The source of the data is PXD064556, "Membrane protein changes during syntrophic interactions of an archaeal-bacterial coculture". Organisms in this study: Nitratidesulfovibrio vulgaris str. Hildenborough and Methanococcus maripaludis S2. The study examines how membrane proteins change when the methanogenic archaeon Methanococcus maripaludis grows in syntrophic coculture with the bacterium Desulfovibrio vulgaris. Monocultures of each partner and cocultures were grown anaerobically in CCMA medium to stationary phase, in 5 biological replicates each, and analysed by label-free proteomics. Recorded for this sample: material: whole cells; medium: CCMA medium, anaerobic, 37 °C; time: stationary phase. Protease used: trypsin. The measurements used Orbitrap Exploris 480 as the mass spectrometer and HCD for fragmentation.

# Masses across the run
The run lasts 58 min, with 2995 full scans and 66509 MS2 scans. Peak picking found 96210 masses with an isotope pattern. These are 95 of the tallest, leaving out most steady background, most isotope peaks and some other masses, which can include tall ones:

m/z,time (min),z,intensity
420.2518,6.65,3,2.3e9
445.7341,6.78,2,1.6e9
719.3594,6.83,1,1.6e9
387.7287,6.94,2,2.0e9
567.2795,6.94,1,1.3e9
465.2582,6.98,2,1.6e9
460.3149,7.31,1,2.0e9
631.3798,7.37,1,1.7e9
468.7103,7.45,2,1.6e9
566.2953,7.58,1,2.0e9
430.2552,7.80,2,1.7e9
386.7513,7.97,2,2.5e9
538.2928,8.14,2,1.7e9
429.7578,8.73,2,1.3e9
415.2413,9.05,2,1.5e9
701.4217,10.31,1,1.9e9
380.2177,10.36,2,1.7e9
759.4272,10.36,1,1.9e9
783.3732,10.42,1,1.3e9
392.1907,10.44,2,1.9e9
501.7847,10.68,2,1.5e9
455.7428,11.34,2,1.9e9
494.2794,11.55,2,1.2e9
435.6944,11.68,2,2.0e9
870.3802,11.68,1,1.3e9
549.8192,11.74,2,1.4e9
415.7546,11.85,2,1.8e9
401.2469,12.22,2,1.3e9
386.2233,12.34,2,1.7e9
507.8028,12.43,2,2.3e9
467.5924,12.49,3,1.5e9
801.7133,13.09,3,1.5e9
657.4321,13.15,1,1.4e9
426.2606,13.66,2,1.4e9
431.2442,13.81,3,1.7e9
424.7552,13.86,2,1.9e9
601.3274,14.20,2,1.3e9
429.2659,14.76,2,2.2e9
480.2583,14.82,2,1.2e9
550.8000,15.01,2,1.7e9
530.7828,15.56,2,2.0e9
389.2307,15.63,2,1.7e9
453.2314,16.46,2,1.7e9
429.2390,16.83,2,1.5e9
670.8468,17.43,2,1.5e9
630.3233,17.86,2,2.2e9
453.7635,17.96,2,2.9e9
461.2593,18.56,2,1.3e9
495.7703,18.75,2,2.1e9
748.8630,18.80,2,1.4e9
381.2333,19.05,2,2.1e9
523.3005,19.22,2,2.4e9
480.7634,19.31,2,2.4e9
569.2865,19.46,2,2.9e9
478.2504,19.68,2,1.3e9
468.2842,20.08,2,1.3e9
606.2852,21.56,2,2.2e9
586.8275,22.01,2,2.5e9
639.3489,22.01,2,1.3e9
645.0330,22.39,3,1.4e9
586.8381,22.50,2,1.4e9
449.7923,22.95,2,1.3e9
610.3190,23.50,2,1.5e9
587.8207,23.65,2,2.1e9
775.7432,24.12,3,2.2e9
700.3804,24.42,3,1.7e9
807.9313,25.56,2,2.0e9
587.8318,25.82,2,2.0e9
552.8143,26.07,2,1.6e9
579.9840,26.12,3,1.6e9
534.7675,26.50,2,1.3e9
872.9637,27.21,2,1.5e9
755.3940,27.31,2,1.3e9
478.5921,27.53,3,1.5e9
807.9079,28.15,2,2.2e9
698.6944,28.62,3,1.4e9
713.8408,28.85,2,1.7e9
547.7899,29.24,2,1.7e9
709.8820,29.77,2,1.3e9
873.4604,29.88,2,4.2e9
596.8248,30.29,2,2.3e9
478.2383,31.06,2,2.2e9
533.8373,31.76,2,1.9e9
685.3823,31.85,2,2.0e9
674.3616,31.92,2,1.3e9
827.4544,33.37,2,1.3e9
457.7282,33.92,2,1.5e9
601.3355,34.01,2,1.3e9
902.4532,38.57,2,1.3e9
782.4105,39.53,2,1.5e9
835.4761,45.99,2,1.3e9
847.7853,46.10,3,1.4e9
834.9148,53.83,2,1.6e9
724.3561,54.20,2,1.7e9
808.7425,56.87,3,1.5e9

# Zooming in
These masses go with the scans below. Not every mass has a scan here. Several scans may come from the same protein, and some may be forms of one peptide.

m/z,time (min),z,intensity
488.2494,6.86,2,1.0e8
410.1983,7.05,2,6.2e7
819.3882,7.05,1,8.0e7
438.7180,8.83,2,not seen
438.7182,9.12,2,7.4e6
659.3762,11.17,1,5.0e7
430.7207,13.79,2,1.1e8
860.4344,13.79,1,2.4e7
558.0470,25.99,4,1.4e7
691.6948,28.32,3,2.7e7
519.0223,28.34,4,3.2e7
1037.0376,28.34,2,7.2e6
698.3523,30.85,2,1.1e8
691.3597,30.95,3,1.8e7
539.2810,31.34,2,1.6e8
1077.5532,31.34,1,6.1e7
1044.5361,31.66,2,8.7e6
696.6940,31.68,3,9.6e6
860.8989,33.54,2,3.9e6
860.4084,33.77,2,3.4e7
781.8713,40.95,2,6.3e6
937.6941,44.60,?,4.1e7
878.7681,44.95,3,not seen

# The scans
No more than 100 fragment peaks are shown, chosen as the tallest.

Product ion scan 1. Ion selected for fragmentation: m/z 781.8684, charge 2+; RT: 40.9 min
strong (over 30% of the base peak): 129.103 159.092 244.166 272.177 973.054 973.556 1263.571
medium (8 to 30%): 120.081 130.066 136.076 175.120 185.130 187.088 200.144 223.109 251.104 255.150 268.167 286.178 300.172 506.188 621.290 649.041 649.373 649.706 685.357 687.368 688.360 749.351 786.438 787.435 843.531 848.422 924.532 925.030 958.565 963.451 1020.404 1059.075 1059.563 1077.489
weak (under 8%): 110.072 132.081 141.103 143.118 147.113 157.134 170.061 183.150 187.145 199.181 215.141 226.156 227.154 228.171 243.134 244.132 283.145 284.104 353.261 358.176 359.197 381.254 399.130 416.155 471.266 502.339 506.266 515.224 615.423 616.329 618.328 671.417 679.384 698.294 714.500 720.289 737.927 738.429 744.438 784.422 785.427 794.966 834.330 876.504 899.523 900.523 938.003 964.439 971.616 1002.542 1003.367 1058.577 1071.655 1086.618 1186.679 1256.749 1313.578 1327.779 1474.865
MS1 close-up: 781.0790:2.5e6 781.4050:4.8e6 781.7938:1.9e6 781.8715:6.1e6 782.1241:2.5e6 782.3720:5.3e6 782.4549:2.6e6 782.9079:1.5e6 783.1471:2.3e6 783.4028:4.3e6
Possible identities:
#1 WIWNDVQDFDPK, 0.99
Protein: Uncharacterized protein (DVU_2652, Q728F1, Nitratidesulfovibrio vulgaris)
Fragment ions:
120.081 → imm(F)
129.103 → y1-H2O+
147.113 → y1+
159.092 → imm(W)
226.156 → y2-H2O+
244.166 → y2+
272.177 → a2+
300.172 → b2+
359.197 → y3+
506.188 → int. QDFD
506.266 → y4+
621.290 → y5+
698.294 → b5-NH3+
749.351 → y6+
848.422 → y7+
963.451 → y8+
1077.489 → y9+
1263.571 → y10+

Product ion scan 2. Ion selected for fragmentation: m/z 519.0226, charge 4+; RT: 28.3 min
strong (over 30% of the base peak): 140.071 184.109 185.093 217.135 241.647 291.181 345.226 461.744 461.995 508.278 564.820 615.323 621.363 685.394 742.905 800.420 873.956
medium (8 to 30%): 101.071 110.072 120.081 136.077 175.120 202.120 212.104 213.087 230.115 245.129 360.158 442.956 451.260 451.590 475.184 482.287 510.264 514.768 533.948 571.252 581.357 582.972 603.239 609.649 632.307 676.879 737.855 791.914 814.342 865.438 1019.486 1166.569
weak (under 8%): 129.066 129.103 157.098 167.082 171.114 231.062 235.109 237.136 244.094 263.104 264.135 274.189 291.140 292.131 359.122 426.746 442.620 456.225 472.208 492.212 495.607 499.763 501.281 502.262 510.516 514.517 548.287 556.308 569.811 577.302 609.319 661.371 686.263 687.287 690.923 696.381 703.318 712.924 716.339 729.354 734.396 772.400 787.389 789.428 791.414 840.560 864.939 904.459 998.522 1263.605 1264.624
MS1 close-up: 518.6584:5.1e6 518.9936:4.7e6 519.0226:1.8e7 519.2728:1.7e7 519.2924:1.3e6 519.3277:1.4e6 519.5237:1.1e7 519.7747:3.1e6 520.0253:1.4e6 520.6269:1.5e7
Possible identities:
#1 QTPFDDQLLYRDVHAVR, 0.99
Protein: Uncharacterized protein (DVU_2652, Q728F1, Nitratidesulfovibrio vulgaris)
Fragment ions:
101.071 → a1+
110.072 → imm(H)
120.081 → imm(F)
136.077 → imm(Y)
171.114 → int. AV
175.120 → y1+
202.120 → a2+
212.104 → b2-H2O+
213.087 → b2-NH3+
217.135 → int. PF-CO
230.115 → b2+
231.062 → int. DD
235.109 → int. FD-CO
237.136 → int. VH
241.647 → y4++
244.094 → int. DQ
245.129 → int. PF
263.104 → int. FD
274.189 → y2+
291.181 → y5++
345.226 → y3+
359.122 → int. DDQ
360.158 → int. PFD
426.746 → y7++
456.225 → b4-H2O+
461.744 → y15++++
461.995 → y15++++ isotope
472.208 → int. DDQL
475.184 → int. PFDD
482.287 → y4+
495.607 → y12+++
499.763 → y8-NH3++
508.278 → y8++
514.517 → precursor-H2O++++
514.768 → precursor-NH3++++
533.948 → y13+++
548.287 → int. LYRD
556.308 → y9-NH3++
564.820 → y9++
571.252 → b5-H2O+
581.357 → y5+
582.972 → y14+++
615.323 → y15+++
621.363 → y10++
676.879 → y11-NH3++
685.394 → y11++
696.381 → y6+
734.396 → y12-NH3++
737.855 → b12-H2O++
742.905 → y12++
787.389 → b13-H2O++
791.414 → y13-H2O++
791.914 → y13-NH3++
800.420 → y13++
814.342 → b7-H2O+
865.438 → y14-NH3++
873.956 → y14++
998.522 → y8-NH3+

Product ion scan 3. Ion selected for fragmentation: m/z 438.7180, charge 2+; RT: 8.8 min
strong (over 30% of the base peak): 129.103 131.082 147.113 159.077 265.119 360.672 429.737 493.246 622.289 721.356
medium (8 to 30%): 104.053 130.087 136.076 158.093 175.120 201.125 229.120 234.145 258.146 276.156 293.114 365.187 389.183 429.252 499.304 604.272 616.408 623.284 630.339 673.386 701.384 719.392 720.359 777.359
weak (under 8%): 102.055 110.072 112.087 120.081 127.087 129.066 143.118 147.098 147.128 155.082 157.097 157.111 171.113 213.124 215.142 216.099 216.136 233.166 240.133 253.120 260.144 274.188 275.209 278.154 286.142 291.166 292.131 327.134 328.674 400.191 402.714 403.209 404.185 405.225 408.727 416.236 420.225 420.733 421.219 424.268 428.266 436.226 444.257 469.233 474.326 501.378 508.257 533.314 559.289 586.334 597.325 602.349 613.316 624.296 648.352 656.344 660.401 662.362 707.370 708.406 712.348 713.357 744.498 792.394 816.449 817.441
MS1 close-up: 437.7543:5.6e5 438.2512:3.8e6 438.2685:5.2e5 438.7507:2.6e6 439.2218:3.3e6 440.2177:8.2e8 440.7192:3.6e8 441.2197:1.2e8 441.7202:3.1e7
Possible identities:
#1 VGPDSM[Oxidation]VR, 0.99
Protein: Uncharacterized protein (DVU_2652, Q728F1, Nitratidesulfovibrio vulgaris)
Fragment ions:
104.053 → imm(M)
112.087 → imm(R-NH3)
129.103 → a2+
157.097 → b2+
157.111 → y1-H2O+
158.093 → y1-NH3+
175.120 → y1+
274.188 → y2+
328.674 → y6-CH4SO++
360.672 → y6++
389.183 → y7++
444.257 → y4-CH4SO+
508.257 → y4+
559.289 → y5-CH4SO+
623.284 → y5+
713.357 → y7-CH4SO+
777.359 → y7+
Probable second peptide in the scan: RGTIAMAR (2+), giving b4+ 428.266, b5+ 499.304, b6+ 630.339, b7+ 701.384, y7+ 719.392

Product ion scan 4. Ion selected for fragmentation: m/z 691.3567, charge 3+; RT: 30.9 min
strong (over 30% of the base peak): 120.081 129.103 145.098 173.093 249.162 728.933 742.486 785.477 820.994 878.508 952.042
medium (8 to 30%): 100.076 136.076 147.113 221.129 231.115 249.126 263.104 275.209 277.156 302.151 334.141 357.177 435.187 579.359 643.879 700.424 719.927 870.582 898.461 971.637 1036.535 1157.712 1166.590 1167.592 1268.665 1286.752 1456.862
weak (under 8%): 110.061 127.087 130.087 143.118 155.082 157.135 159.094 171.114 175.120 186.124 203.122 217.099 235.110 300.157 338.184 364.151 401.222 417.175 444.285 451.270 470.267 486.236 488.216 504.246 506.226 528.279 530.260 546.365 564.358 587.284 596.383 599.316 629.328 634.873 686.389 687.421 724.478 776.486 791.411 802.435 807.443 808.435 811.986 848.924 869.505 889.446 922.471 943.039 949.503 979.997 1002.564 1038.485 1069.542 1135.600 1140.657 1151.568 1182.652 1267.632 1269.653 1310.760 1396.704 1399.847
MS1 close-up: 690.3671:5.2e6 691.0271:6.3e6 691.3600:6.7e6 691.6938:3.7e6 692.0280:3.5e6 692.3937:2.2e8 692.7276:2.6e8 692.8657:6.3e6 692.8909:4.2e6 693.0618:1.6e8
Possible identities:
#1 LYVDGKQ[Deamidated]TPFDDQLLYR, 0.98
Protein: Uncharacterized protein (DVU_2652, Q728F1, Nitratidesulfovibrio vulgaris)
Fragment ions:
120.081 → imm(F)
136.076 → imm(Y)
175.120 → y1+
249.162 → a2+
277.156 → b2+
338.184 → y2+
451.270 → y3+
530.260 → b5-H2O+
564.358 → y4+
791.411 → y13++
807.443 → y6+
848.924 → y14++
889.446 → b8-NH3+
898.461 → y15++
922.471 → y7+
979.997 → y16++
1036.535 → precursor++
1069.542 → y8+
1166.590 → y9+
1167.592 → y9+ isotope
1267.632 → y10+
1396.704 → y11+

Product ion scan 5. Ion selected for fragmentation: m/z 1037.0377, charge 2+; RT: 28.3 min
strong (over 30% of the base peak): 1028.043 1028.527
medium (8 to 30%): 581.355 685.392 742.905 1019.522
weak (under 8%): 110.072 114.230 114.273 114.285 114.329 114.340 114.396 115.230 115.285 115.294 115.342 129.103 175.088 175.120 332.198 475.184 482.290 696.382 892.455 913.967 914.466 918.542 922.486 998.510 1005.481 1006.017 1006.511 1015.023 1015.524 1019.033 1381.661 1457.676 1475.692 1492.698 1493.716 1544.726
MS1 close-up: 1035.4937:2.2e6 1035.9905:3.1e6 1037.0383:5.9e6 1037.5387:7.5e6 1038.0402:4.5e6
Same neutral mass as scan 2, in a different charge state and at about the same time. The peaks in common include scan 2's y1+, y4+, y5+, y6+, y11++ and y12++.
Possible identities:
#1 QTPFDDQLLYRDVHAVR, 0.99
Protein: Uncharacterized protein (DVU_2652, Q728F1, Nitratidesulfovibrio vulgaris)
Fragment ions:
110.072 → imm(H)
175.120 → y1+
475.184 → int. PFDD
482.290 → y4+
581.355 → y5+
685.392 → y11++
696.382 → y6+
742.905 → y12++
913.967 → y15-NH3++
914.466 → y15-NH3++ isotope
922.486 → y15++
1028.527 → precursor-NH3++
1475.692 → b12-NH3+

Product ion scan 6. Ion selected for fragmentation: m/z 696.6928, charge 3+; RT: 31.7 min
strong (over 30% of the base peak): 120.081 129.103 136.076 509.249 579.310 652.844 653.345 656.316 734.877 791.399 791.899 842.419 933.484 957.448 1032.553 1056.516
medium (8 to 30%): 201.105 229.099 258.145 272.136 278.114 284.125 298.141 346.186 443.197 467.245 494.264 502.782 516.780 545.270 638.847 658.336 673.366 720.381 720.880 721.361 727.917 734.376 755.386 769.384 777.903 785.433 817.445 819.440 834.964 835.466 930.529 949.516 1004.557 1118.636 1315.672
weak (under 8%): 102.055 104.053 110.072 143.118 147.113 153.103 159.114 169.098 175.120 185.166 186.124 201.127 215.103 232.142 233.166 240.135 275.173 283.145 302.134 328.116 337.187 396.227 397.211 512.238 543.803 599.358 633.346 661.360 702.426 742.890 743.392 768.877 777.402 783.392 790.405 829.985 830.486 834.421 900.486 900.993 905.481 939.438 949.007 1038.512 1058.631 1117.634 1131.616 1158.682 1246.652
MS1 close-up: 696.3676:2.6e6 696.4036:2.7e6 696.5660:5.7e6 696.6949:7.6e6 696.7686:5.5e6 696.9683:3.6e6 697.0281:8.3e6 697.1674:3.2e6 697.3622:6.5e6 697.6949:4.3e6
Possible identities:
#1 VLRTEGYNVVDSVFYNGR, 0.99
Protein: Uncharacterized protein (DVU_2652, Q728F1, Nitratidesulfovibrio vulgaris)
Fragment ions:
102.055 → imm(E)
120.081 → imm(F)
136.076 → imm(Y)
175.120 → y1+
185.166 → a2+
215.103 → int. VD
232.142 → y2+
278.114 → int. YN
284.125 → int. VDS-H2O
302.134 → int. VDS
346.186 → y3+
467.245 → b8++
509.249 → y4+
516.780 → b9++
599.358 → b5+
656.316 → y5+
658.336 → b12-H2O++
755.386 → y6+
819.440 → b7+
842.419 → y7+
933.484 → b8+
939.438 → y8-H2O+
957.448 → y8+
1004.557 → a9+
1032.553 → b9+
1038.512 → y9-H2O+
1056.516 → y9+
1131.616 → b10+
1246.652 → b11+
1315.672 → b12-H2O+

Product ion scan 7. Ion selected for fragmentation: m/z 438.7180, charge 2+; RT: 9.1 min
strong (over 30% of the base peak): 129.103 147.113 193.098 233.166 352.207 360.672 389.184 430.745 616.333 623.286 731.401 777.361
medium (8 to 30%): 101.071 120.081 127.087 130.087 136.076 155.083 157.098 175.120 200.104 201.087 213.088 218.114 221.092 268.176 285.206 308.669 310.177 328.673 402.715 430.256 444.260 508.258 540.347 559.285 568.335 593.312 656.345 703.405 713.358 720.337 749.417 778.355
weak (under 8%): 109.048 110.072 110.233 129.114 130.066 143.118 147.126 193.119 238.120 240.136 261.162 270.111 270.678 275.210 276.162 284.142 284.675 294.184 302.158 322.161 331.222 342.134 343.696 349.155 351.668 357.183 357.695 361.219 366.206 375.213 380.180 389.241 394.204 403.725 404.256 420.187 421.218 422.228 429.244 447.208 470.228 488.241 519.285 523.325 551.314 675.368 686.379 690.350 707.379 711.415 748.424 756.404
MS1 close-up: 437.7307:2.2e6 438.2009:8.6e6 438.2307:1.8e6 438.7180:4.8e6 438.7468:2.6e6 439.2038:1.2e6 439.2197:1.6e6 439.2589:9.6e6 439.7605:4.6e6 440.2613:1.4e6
Same precursor as scan 3 and at about the same time. Shared peaks include scan 3's b2+, y1+, y4+, y5+, y6++, y7+ and y7++.
Possible identities:
#1 VGPDSM[Oxidation]VR, 0.99
Protein: Uncharacterized protein (DVU_2652, Q728F1, Nitratidesulfovibrio vulgaris)
Fragment ions:
129.103 → a2+
129.114 → imm(R)
157.098 → b2+
175.120 → y1+
270.111 → int. GPD
328.673 → y6-CH4SO++
351.668 → y6-H2O++
357.183 → y7-CH4SO++
360.672 → y6++
380.180 → y7-H2O++
389.184 → y7++
444.260 → y4-CH4SO+
508.258 → y4+
559.285 → y5-CH4SO+
623.286 → y5+
656.345 → y6-CH4SO+
713.358 → y7-CH4SO+
720.337 → y6+
777.361 → y7+

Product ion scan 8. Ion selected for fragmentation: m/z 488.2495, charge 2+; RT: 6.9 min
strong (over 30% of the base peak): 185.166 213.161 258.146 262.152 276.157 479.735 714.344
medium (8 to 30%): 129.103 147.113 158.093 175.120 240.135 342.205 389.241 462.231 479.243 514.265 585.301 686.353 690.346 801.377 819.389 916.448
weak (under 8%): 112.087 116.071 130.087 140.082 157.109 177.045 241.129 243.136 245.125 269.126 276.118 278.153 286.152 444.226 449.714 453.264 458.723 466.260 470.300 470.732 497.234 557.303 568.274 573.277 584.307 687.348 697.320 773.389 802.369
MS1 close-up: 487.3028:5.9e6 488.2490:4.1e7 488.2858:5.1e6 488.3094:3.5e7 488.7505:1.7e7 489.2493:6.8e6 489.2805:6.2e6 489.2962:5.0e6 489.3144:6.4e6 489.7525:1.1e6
Possible identities:
#1 REVEAESR, 0.99
Protein: Uncharacterized protein (DVU_2652, Q728F1, Nitratidesulfovibrio vulgaris)
Fragment ions:
112.087 → imm(R-NH3)
157.109 → y1-H2O+
158.093 → y1-NH3+
175.120 → y1+
245.125 → y2-NH3+
262.152 → y2+
269.126 → b2-NH3+
286.152 → b2+
444.226 → y4-H2O+
462.231 → y4+
479.243 → precursor-H2O++
479.735 → precursor-NH3++
497.234 → b4-NH3+
514.265 → b4+
557.303 → a5+
568.274 → b5-NH3+
585.301 → b5+
686.353 → a6+
690.346 → y6+
697.320 → b6-NH3+
714.344 → b6+
801.377 → b7+
802.369 → y7-NH3+
819.389 → y7+

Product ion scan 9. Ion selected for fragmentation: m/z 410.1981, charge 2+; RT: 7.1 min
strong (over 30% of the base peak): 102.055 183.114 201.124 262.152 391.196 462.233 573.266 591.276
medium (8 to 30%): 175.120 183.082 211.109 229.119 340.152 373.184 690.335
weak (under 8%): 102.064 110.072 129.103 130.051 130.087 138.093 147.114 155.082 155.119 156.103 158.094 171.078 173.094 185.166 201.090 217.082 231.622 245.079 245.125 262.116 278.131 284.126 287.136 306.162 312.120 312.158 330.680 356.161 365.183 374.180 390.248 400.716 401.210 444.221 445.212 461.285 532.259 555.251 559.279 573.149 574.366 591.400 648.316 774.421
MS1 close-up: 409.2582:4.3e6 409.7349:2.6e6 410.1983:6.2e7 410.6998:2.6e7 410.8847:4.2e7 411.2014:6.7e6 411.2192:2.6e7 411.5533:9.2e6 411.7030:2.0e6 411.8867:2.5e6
Relative to scan 8, the neutral mass is about 156.10 Da lighter. Shared peaks include that scan's y1+, y2+ and y4+.
Possible identities:
#1 EVEAESR, 0.99
Protein: Uncharacterized protein (DVU_2652, Q728F1, Nitratidesulfovibrio vulgaris)
Fragment ions:
102.055 → a1+
158.094 → y1-NH3+
173.094 → int. EA-CO
175.120 → y1+
201.090 → int. EA
201.124 → a2+
211.109 → b2-H2O+
217.082 → int. ES
229.119 → b2+
231.622 → y4++
245.125 → y2-NH3+
262.152 → y2+
287.136 → y5-H2O++
340.152 → b3-H2O+
373.184 → y3-H2O+
391.196 → y3+
444.221 → y4-H2O+
462.233 → y4+
573.266 → y5-H2O+
591.276 → y5+

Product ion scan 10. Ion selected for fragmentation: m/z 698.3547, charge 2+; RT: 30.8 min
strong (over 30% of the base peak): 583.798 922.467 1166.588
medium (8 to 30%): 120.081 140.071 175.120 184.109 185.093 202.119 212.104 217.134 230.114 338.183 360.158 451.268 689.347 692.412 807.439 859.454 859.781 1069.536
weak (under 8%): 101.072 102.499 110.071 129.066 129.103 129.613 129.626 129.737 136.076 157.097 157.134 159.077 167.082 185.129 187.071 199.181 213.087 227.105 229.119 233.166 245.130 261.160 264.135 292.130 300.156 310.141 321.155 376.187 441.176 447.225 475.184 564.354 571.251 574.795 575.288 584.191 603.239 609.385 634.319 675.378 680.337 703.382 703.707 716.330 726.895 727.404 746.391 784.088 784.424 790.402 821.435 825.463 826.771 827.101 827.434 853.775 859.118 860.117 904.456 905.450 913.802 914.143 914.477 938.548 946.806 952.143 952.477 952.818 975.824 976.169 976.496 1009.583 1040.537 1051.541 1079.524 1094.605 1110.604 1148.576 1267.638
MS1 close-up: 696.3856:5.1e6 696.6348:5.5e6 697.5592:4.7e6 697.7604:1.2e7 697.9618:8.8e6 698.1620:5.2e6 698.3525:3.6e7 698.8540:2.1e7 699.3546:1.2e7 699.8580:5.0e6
Relative to scan 4, this peptide measures about 676.35 Da lighter. Recurring here: scan 4's y2+, y3+, y4+, y6+, y7+, y8+, y9+ and y10+.
Possible identities:
#1 QTPFDDQLLYR, 0.99
Protein: Uncharacterized protein (DVU_2652, Q728F1, Nitratidesulfovibrio vulgaris)
Fragment ions:
101.072 → a1+
120.081 → imm(F)
136.076 → imm(Y)
175.120 → y1+
202.119 → a2+
212.104 → b2-H2O+
213.087 → b2-NH3+
217.134 → int. PF-CO
230.114 → b2+
245.130 → int. PF
310.141 → b3-NH3+
321.155 → y2-NH3+
338.183 → y2+
360.158 → int. PFD
451.268 → y3+
475.184 → int. PFDD
564.354 → y4+
571.251 → b5-H2O+
574.795 → y9-H2O++
575.288 → y9-NH3++
583.798 → y9++
603.239 → int. PFDDQ
634.319 → y10++
689.347 → precursor-H2O++
692.412 → y5+
716.330 → int. PFDDQL
807.439 → y6+
904.456 → y7-H2O+
922.467 → y7+
1069.536 → y8+
1148.576 → y9-H2O+
1166.588 → y9+
1267.638 → y10+

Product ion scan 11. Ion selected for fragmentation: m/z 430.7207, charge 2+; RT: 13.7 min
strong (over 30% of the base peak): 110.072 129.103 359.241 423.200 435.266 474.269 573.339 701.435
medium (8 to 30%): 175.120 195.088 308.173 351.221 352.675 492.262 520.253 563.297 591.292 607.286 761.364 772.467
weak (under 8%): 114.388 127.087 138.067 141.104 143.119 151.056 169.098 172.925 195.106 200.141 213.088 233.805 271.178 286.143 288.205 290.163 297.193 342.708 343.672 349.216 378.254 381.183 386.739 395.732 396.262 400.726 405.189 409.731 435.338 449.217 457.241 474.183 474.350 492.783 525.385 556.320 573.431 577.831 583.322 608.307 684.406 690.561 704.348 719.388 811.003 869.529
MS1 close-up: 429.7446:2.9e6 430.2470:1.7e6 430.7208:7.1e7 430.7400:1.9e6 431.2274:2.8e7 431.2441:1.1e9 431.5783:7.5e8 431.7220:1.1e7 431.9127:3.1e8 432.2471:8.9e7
Relative to scan 3, this peptide measures about 15.99 Da lighter. The peaks in common include that scan's y1+. Moved by the same mass, divided by the ion's charge: that scan's y4+ to 492.262, y5+ to 607.286, y6++ to 352.675, y7+ to 761.364, y7++ to 381.183.
Possible identities:
#1 VGPDSMVR, 0.95
Protein: Uncharacterized protein (DVU_2652, Q728F1, Nitratidesulfovibrio vulgaris)
Fragment ions:
129.103 → a2+
175.120 → y1+
343.672 → y6-H2O++
352.675 → y6++
381.183 → y7++
492.262 → y4+
607.286 → y5+
704.348 → y6+
761.364 → y7+
Probable second peptide in the scan: HGIDPAKVDAIR (3+), giving b2+ 195.088, y2+ 288.205, b3+ 308.173, y3+ 359.241, b4+ 423.200, y4+ 474.269, b5+ 520.253, y5+ 573.339, b6+ 591.292, y6+ 701.435, b7+ 719.388, y7+ 772.467, y8+ 869.529

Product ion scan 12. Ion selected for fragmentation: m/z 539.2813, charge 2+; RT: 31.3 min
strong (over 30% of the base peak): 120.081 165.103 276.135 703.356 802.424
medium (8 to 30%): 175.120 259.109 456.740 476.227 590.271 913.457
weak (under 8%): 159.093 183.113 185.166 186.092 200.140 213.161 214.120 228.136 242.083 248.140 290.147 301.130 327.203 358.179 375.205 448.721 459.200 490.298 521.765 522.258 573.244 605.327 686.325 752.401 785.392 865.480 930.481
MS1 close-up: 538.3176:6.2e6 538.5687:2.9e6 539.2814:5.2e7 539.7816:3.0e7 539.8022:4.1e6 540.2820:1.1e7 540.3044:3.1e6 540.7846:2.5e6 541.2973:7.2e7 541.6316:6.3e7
Possible identities:
#1 FQVLNWDR, 0.99
Protein: Uncharacterized protein (DVU_2652, Q728F1, Nitratidesulfovibrio vulgaris)
Fragment ions:
120.081 → imm(F)
159.093 → imm(W)
175.120 → y1+
185.166 → int. VL-CO
200.140 → int. QV-CO
213.161 → int. VL
228.136 → int. QV
248.140 → a2+
259.109 → b2-NH3+
276.135 → b2+
290.147 → y2+
301.130 → int. NW
327.203 → int. VLN
358.179 → b3-NH3+
375.205 → b3+
456.740 → y7-H2O++
459.200 → y3-NH3+
476.227 → y3+
573.244 → y4-NH3+
590.271 → y4+
686.325 → y5-NH3+
703.356 → y5+
785.392 → y6-NH3+
802.424 → y6+
913.457 → y7-NH3+
930.481 → y7+

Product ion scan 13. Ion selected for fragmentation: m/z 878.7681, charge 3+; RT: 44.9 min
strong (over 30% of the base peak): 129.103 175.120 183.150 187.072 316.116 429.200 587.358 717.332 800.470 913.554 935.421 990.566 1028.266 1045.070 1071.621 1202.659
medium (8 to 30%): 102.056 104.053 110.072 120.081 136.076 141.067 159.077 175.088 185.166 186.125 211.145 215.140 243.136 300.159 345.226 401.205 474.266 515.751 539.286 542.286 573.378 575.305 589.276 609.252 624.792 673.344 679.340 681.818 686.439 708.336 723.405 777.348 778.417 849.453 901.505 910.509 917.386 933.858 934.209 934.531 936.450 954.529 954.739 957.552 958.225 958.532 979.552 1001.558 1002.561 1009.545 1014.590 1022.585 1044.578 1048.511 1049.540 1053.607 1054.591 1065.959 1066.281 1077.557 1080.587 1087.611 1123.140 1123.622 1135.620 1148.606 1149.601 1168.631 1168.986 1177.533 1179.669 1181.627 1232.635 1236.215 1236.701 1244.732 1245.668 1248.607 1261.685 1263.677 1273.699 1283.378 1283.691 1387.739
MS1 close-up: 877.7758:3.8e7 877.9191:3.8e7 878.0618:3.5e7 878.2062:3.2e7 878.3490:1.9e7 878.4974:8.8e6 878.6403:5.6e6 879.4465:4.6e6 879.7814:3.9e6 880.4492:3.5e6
Possible identities: unknown

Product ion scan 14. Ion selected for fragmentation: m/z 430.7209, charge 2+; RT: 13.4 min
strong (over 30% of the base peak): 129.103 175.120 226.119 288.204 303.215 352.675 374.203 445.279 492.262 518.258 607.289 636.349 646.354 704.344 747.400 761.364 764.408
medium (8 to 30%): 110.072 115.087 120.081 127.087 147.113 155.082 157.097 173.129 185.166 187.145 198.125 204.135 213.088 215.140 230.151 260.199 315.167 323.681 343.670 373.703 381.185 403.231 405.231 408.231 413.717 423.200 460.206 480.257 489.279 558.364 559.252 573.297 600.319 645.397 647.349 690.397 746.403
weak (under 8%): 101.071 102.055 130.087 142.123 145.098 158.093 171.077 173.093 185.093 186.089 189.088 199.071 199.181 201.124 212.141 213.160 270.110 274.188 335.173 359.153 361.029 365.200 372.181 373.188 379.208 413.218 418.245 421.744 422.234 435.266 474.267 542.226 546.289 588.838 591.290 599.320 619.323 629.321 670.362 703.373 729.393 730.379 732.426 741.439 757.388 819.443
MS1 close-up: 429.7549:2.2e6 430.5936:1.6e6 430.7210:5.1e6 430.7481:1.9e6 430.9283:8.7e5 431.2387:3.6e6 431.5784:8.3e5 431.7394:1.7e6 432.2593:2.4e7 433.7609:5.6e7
Same precursor as scan 11 and at about the same time. Recurring here: that scan's y1+, y4+, y5+, y6+, y6++, y7+ and y7++.
Possible identities:
#1 VGPDSMVR, 0.99
Protein: Uncharacterized protein (DVU_2652, Q728F1, Nitratidesulfovibrio vulgaris)
Fragment ions:
129.103 → a2+
157.097 → b2+
158.093 → y1-NH3+
175.120 → y1+
270.110 → int. GPD
274.188 → y2+
343.670 → y6-H2O++
352.675 → y6++
372.181 → y7-H2O++
381.185 → y7++
405.231 → y3+
492.262 → y4+
607.289 → y5+
704.344 → y6+
761.364 → y7+

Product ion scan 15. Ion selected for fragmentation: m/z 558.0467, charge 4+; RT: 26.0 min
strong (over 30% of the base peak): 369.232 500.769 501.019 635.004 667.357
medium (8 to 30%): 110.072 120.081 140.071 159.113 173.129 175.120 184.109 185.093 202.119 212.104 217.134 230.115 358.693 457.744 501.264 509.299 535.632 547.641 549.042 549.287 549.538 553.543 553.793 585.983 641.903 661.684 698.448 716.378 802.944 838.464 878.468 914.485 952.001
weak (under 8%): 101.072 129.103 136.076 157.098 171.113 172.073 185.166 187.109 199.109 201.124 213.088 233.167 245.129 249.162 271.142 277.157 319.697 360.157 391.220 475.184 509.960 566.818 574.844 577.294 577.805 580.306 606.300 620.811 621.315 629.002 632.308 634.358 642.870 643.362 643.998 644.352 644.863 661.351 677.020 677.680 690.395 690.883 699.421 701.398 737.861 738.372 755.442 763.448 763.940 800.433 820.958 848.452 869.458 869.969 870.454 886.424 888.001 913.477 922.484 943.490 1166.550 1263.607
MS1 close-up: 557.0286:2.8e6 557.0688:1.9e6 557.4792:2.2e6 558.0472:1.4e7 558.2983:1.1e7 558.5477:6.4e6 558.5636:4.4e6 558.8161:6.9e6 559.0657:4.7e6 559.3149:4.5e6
Against scan 2, the neutral mass is about 156.10 Da heavier. Shared peaks include scan 2's b2+ and y1+. Moved by the same mass, divided by the ion's charge: scan 2's y4++ to 319.697 (y5++ here), y5++ to 369.232 (y6++ here), y9++ to 642.870 (y10++ here), y10++ to 699.421 (y11++ here), y11++ to 763.448 (y12++ here).
Possible identities:
#1 QTPFDDQLLYRDVHAVRR, 0.99
Protein: Uncharacterized protein (DVU_2652, Q728F1, Nitratidesulfovibrio vulgaris)
Fragment ions:
101.072 → a1+
110.072 → imm(H)
120.081 → imm(F)
136.076 → imm(Y)
171.113 → int. AV
175.120 → y1+
199.109 → int. TP
202.119 → a2+
212.104 → b2-H2O+
213.088 → b2-NH3+
217.134 → int. PF-CO
230.115 → b2+
245.129 → int. PF
249.162 → int. LY-CO
277.157 → int. LY
319.697 → y5++
360.157 → int. PFD
369.232 → y6++
391.220 → y9+++
475.184 → int. PFDD
500.769 → y16++++
501.019 → y16++++ isotope
509.299 → y12+++
547.641 → y13+++
553.543 → precursor-H2O++++
553.793 → precursor-NH3++++
585.983 → y14+++
634.358 → y10-NH3++
635.004 → y15+++
642.870 → y10++
667.357 → y16+++
699.421 → y11++
737.861 → b12-H2O++
763.448 → y12++
820.958 → y13++
869.458 → y14-H2O++
878.468 → y14++
943.490 → y15-NH3++
952.001 → y15++

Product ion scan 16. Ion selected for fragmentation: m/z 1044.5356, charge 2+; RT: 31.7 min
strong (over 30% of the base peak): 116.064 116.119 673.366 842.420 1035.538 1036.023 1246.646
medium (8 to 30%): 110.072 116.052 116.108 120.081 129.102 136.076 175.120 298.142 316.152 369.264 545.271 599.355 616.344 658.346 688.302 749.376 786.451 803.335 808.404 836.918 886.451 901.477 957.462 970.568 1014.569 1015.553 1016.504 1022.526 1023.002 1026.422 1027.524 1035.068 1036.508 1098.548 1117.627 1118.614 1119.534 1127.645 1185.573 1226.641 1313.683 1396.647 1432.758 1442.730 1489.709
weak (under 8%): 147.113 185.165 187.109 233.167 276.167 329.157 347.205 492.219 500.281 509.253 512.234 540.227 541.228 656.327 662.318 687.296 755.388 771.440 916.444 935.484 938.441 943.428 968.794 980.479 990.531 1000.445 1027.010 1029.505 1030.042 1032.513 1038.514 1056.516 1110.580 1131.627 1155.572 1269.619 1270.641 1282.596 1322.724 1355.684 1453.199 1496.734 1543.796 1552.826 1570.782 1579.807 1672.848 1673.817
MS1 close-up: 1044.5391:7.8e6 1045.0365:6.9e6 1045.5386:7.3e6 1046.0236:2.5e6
The same neutral mass as scan 6, in a different charge state and at about the same time. The peaks in common include scan 6's b10+, b11+, y1+, y4+, y5+, y6+, y7+ and y9+.
Possible identities:
#1 VLRTEGYNVVDSVFYNGR, 0.99
Protein: Uncharacterized protein (DVU_2652, Q728F1, Nitratidesulfovibrio vulgaris)
Fragment ions:
120.081 → imm(F)
136.076 → imm(Y)
175.120 → y1+
185.165 → a2+
329.157 → y3-NH3+
369.264 → b3+
492.219 → y4-NH3+
500.281 → int. LRTE
509.253 → y4+
599.355 → b5+
656.327 → y5+
658.346 → b12-H2O++
755.388 → y6+
842.420 → y7+
916.444 → b8-NH3+
938.441 → y16++
957.462 → b17++
1035.538 → precursor-H2O++
1036.023 → precursor-NH3++
1038.514 → y9-H2O+
1056.516 → y9+
1131.627 → b10+
1155.572 → y10+
1246.646 → b11+
1269.619 → y11+
1432.758 → b13+
1489.709 → y13+
1579.807 → b14+
Probable second peptide in the scan: KLFEQSGLSPDDLLPGTDR (2+), giving y5+ 545.271, y7+ 771.440, b9+ 990.531, y10+ 1098.548, y11+ 1185.573, y13+ 1355.684, y15+ 1570.782

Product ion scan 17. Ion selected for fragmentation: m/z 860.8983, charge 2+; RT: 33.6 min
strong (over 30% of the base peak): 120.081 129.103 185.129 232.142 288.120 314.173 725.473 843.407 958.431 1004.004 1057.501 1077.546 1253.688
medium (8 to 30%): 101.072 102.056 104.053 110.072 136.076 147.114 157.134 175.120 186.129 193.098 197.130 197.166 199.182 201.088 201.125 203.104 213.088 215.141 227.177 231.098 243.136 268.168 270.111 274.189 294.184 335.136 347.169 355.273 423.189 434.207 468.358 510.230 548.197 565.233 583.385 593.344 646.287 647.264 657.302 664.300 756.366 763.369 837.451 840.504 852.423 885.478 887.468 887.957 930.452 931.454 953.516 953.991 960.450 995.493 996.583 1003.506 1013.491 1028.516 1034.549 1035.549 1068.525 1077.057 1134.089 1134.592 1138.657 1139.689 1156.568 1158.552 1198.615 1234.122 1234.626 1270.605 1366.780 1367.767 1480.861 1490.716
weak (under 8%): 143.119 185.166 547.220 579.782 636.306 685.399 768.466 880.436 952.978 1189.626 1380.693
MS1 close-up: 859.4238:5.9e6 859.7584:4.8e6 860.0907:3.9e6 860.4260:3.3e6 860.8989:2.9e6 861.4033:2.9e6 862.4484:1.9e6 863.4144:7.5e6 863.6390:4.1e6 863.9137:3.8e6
Possible identities:
#1 TEGYNVVDSVFYN[Deamidated]GR, 0.99
Protein: Uncharacterized protein (DVU_2652, Q728F1, Nitratidesulfovibrio vulgaris)
Fragment ions:
102.056 → imm(E)
120.081 → imm(F)
136.076 → imm(Y)
175.120 → y1+
203.104 → a2+
213.088 → b2-H2O+
231.098 → b2+
232.142 → y2+
270.111 → b3-H2O+
288.120 → b3+
314.173 → int. VVD
335.136 → int. GYN
347.169 → y3+
434.207 → int. GYNV
510.230 → y4+
547.220 → b5-H2O+
548.197 → b5-NH3+
565.233 → b5+
636.306 → a6+
646.287 → b6-H2O+
647.264 → b6-NH3+
657.302 → y5+
664.300 → b6+
756.366 → y6+
763.369 → b7+
843.407 → y7+
958.431 → y8+
1057.501 → y9+
1156.568 → y10+
1270.605 → y11+
1490.716 → y13+

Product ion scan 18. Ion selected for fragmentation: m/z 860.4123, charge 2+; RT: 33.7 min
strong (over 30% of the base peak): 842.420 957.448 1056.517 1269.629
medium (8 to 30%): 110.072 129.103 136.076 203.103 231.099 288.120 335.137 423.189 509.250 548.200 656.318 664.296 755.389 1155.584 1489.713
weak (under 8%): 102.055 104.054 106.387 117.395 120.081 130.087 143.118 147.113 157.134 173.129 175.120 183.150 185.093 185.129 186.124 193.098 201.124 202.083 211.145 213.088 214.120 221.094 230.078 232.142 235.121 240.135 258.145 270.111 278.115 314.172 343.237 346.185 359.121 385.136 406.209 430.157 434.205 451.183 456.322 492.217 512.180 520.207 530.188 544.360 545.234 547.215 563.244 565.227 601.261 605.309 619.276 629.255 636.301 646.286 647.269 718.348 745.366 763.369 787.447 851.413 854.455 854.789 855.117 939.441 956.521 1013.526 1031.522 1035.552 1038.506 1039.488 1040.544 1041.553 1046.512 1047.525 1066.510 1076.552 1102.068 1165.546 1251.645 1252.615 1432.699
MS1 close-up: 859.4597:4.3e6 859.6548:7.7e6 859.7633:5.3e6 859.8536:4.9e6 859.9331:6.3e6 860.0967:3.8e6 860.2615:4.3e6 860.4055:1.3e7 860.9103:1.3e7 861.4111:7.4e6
Relative to scan 17, the neutral mass is about 0.97 Da lighter. The peaks in common include scan 17's b2+, b3+, b5+, b6+, b7+, y1+ and y2+. Shifted by that mass: that scan's y4+ to 509.250, y5+ to 656.318, y6+ to 755.389, y7+ to 842.420, y8+ to 957.448.
Possible identities:
#1 TEGYNVVDSVFYNGR, 0.99
Protein: Uncharacterized protein (DVU_2652, Q728F1, Nitratidesulfovibrio vulgaris)
Fragment ions:
102.055 → imm(E)
120.081 → imm(F)
136.076 → imm(Y)
175.120 → y1+
186.124 → int. NV-CO
193.098 → int. GY-CO
203.103 → a2+
213.088 → b2-H2O+
214.120 → int. NV
221.094 → int. GY
231.099 → b2+
232.142 → y2+
270.111 → b3-H2O+
278.115 → int. YN
288.120 → b3+
314.172 → int. VVD
335.137 → int. GYN
346.185 → y3+
423.189 → a4+
434.205 → int. GYNV
451.183 → b4+
509.250 → y4+
547.215 → b5-H2O+
548.200 → b5-NH3+
565.227 → b5+
636.301 → a6+
646.286 → b6-H2O+
647.269 → b6-NH3+
656.318 → y5+
664.296 → b6+
745.366 → y13++
755.389 → y6+
763.369 → b7+
842.420 → y7+
939.441 → y8-H2O+
957.448 → y8+
1038.506 → y9-H2O+
1039.488 → y9-NH3+
1056.517 → y9+
1155.584 → y10+
1269.629 → y11+
1432.699 → y12+
1489.713 → y13+

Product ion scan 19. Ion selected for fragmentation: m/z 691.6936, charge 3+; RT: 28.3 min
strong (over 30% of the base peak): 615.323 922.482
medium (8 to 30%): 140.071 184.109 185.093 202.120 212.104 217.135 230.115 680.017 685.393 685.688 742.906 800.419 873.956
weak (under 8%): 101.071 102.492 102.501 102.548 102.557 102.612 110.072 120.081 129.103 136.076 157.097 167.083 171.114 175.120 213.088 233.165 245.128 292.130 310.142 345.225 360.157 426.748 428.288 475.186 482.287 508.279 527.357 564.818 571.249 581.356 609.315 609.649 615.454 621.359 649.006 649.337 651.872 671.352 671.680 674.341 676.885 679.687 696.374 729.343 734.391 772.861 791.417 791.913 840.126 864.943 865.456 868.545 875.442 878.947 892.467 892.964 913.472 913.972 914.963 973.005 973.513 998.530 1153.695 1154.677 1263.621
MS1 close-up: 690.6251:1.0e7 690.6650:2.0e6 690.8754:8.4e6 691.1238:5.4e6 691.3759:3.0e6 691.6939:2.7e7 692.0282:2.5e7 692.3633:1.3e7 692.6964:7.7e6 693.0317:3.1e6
The same neutral mass as scan 5, in a different charge state and at about the same time. The peaks in common include that scan's y1+, y4+, y5+, y11++, y12++ and y15++.
Possible identities:
#1 QTPFDDQLLYRDVHAVR, 0.99
Protein: Uncharacterized protein (DVU_2652, Q728F1, Nitratidesulfovibrio vulgaris)
Fragment ions:
101.071 → a1+
110.072 → imm(H)
120.081 → imm(F)
136.076 → imm(Y)
171.114 → int. AV
175.120 → y1+
202.120 → a2+
212.104 → b2-H2O+
213.088 → b2-NH3+
217.135 → int. PF-CO
230.115 → b2+
245.128 → int. PF
310.142 → b3-NH3+
345.225 → y3+
360.157 → int. PFD
426.748 → y7++
475.186 → int. PFDD
482.287 → y4+
508.279 → y8++
564.818 → y9++
571.249 → b5-H2O+
581.356 → y5+
615.323 → y15+++
621.359 → y10++
649.006 → y16+++
649.337 → y16+++ isotope
676.885 → y11-NH3++
685.393 → y11++
685.688 → precursor-H2O+++
734.391 → y12-NH3++
742.906 → y12++
791.417 → y13-H2O++
791.913 → y13-NH3++
800.419 → y13++
864.943 → y14-H2O++
873.956 → y14++
913.472 → y15-H2O++
913.972 → y15-NH3++
922.482 → y15++
973.005 → y16++
973.513 → y16++ isotope
998.530 → y8-NH3+

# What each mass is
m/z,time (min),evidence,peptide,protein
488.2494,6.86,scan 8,REVEAESR,Uncharacterized protein (Q728F1)
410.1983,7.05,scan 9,EVEAESR,Uncharacterized protein (Q728F1)
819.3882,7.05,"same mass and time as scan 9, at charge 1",EVEAESR,Uncharacterized protein (Q728F1)
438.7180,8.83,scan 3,VGPDSM[Oxidation]VR,Uncharacterized protein (Q728F1)
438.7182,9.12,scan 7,VGPDSM[Oxidation]VR,Uncharacterized protein (Q728F1)
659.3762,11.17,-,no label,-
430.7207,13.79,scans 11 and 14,VGPDSMVR,Uncharacterized protein (Q728F1)
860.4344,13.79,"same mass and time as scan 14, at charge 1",VGPDSMVR,Uncharacterized protein (Q728F1)
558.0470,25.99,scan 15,QTPFDDQLLYRDVHAVRR,Uncharacterized protein (Q728F1)
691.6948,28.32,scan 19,QTPFDDQLLYRDVHAVR,Uncharacterized protein (Q728F1)
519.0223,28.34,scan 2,QTPFDDQLLYRDVHAVR,Uncharacterized protein (Q728F1)
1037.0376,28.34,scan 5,QTPFDDQLLYRDVHAVR,Uncharacterized protein (Q728F1)
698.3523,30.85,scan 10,QTPFDDQLLYR,Uncharacterized protein (Q728F1)
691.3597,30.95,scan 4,LYVDGKQ[Deamidated]TPFDDQLLYR,Uncharacterized protein (Q728F1)
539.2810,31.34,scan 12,FQVLNWDR,Uncharacterized protein (Q728F1)
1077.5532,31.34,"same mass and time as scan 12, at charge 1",FQVLNWDR,Uncharacterized protein (Q728F1)
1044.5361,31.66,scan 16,VLRTEGYNVVDSVFYNGR,Uncharacterized protein (Q728F1)
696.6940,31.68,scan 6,VLRTEGYNVVDSVFYNGR,Uncharacterized protein (Q728F1)
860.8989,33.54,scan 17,TEGYNVVDSVFYN[Deamidated]GR,Uncharacterized protein (Q728F1)
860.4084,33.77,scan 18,TEGYNVVDSVFYNGR,Uncharacterized protein (Q728F1)
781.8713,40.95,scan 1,WIWNDVQDFDPK,Uncharacterized protein (Q728F1)
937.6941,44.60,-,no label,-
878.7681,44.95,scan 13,no label,-

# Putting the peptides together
- Scans 1, 2, 3, 4, 5, 6, 7, 8, 9, 10, 11, 12, 14, 15, 16, 17, 18 and 19: 11 peptides of Uncharacterized protein (DVU_2652, Q728F1, Nitratidesulfovibrio vulgaris). These scans cover residues 55-86, 111-122, 126-151 and 179-186 of its 193 residues.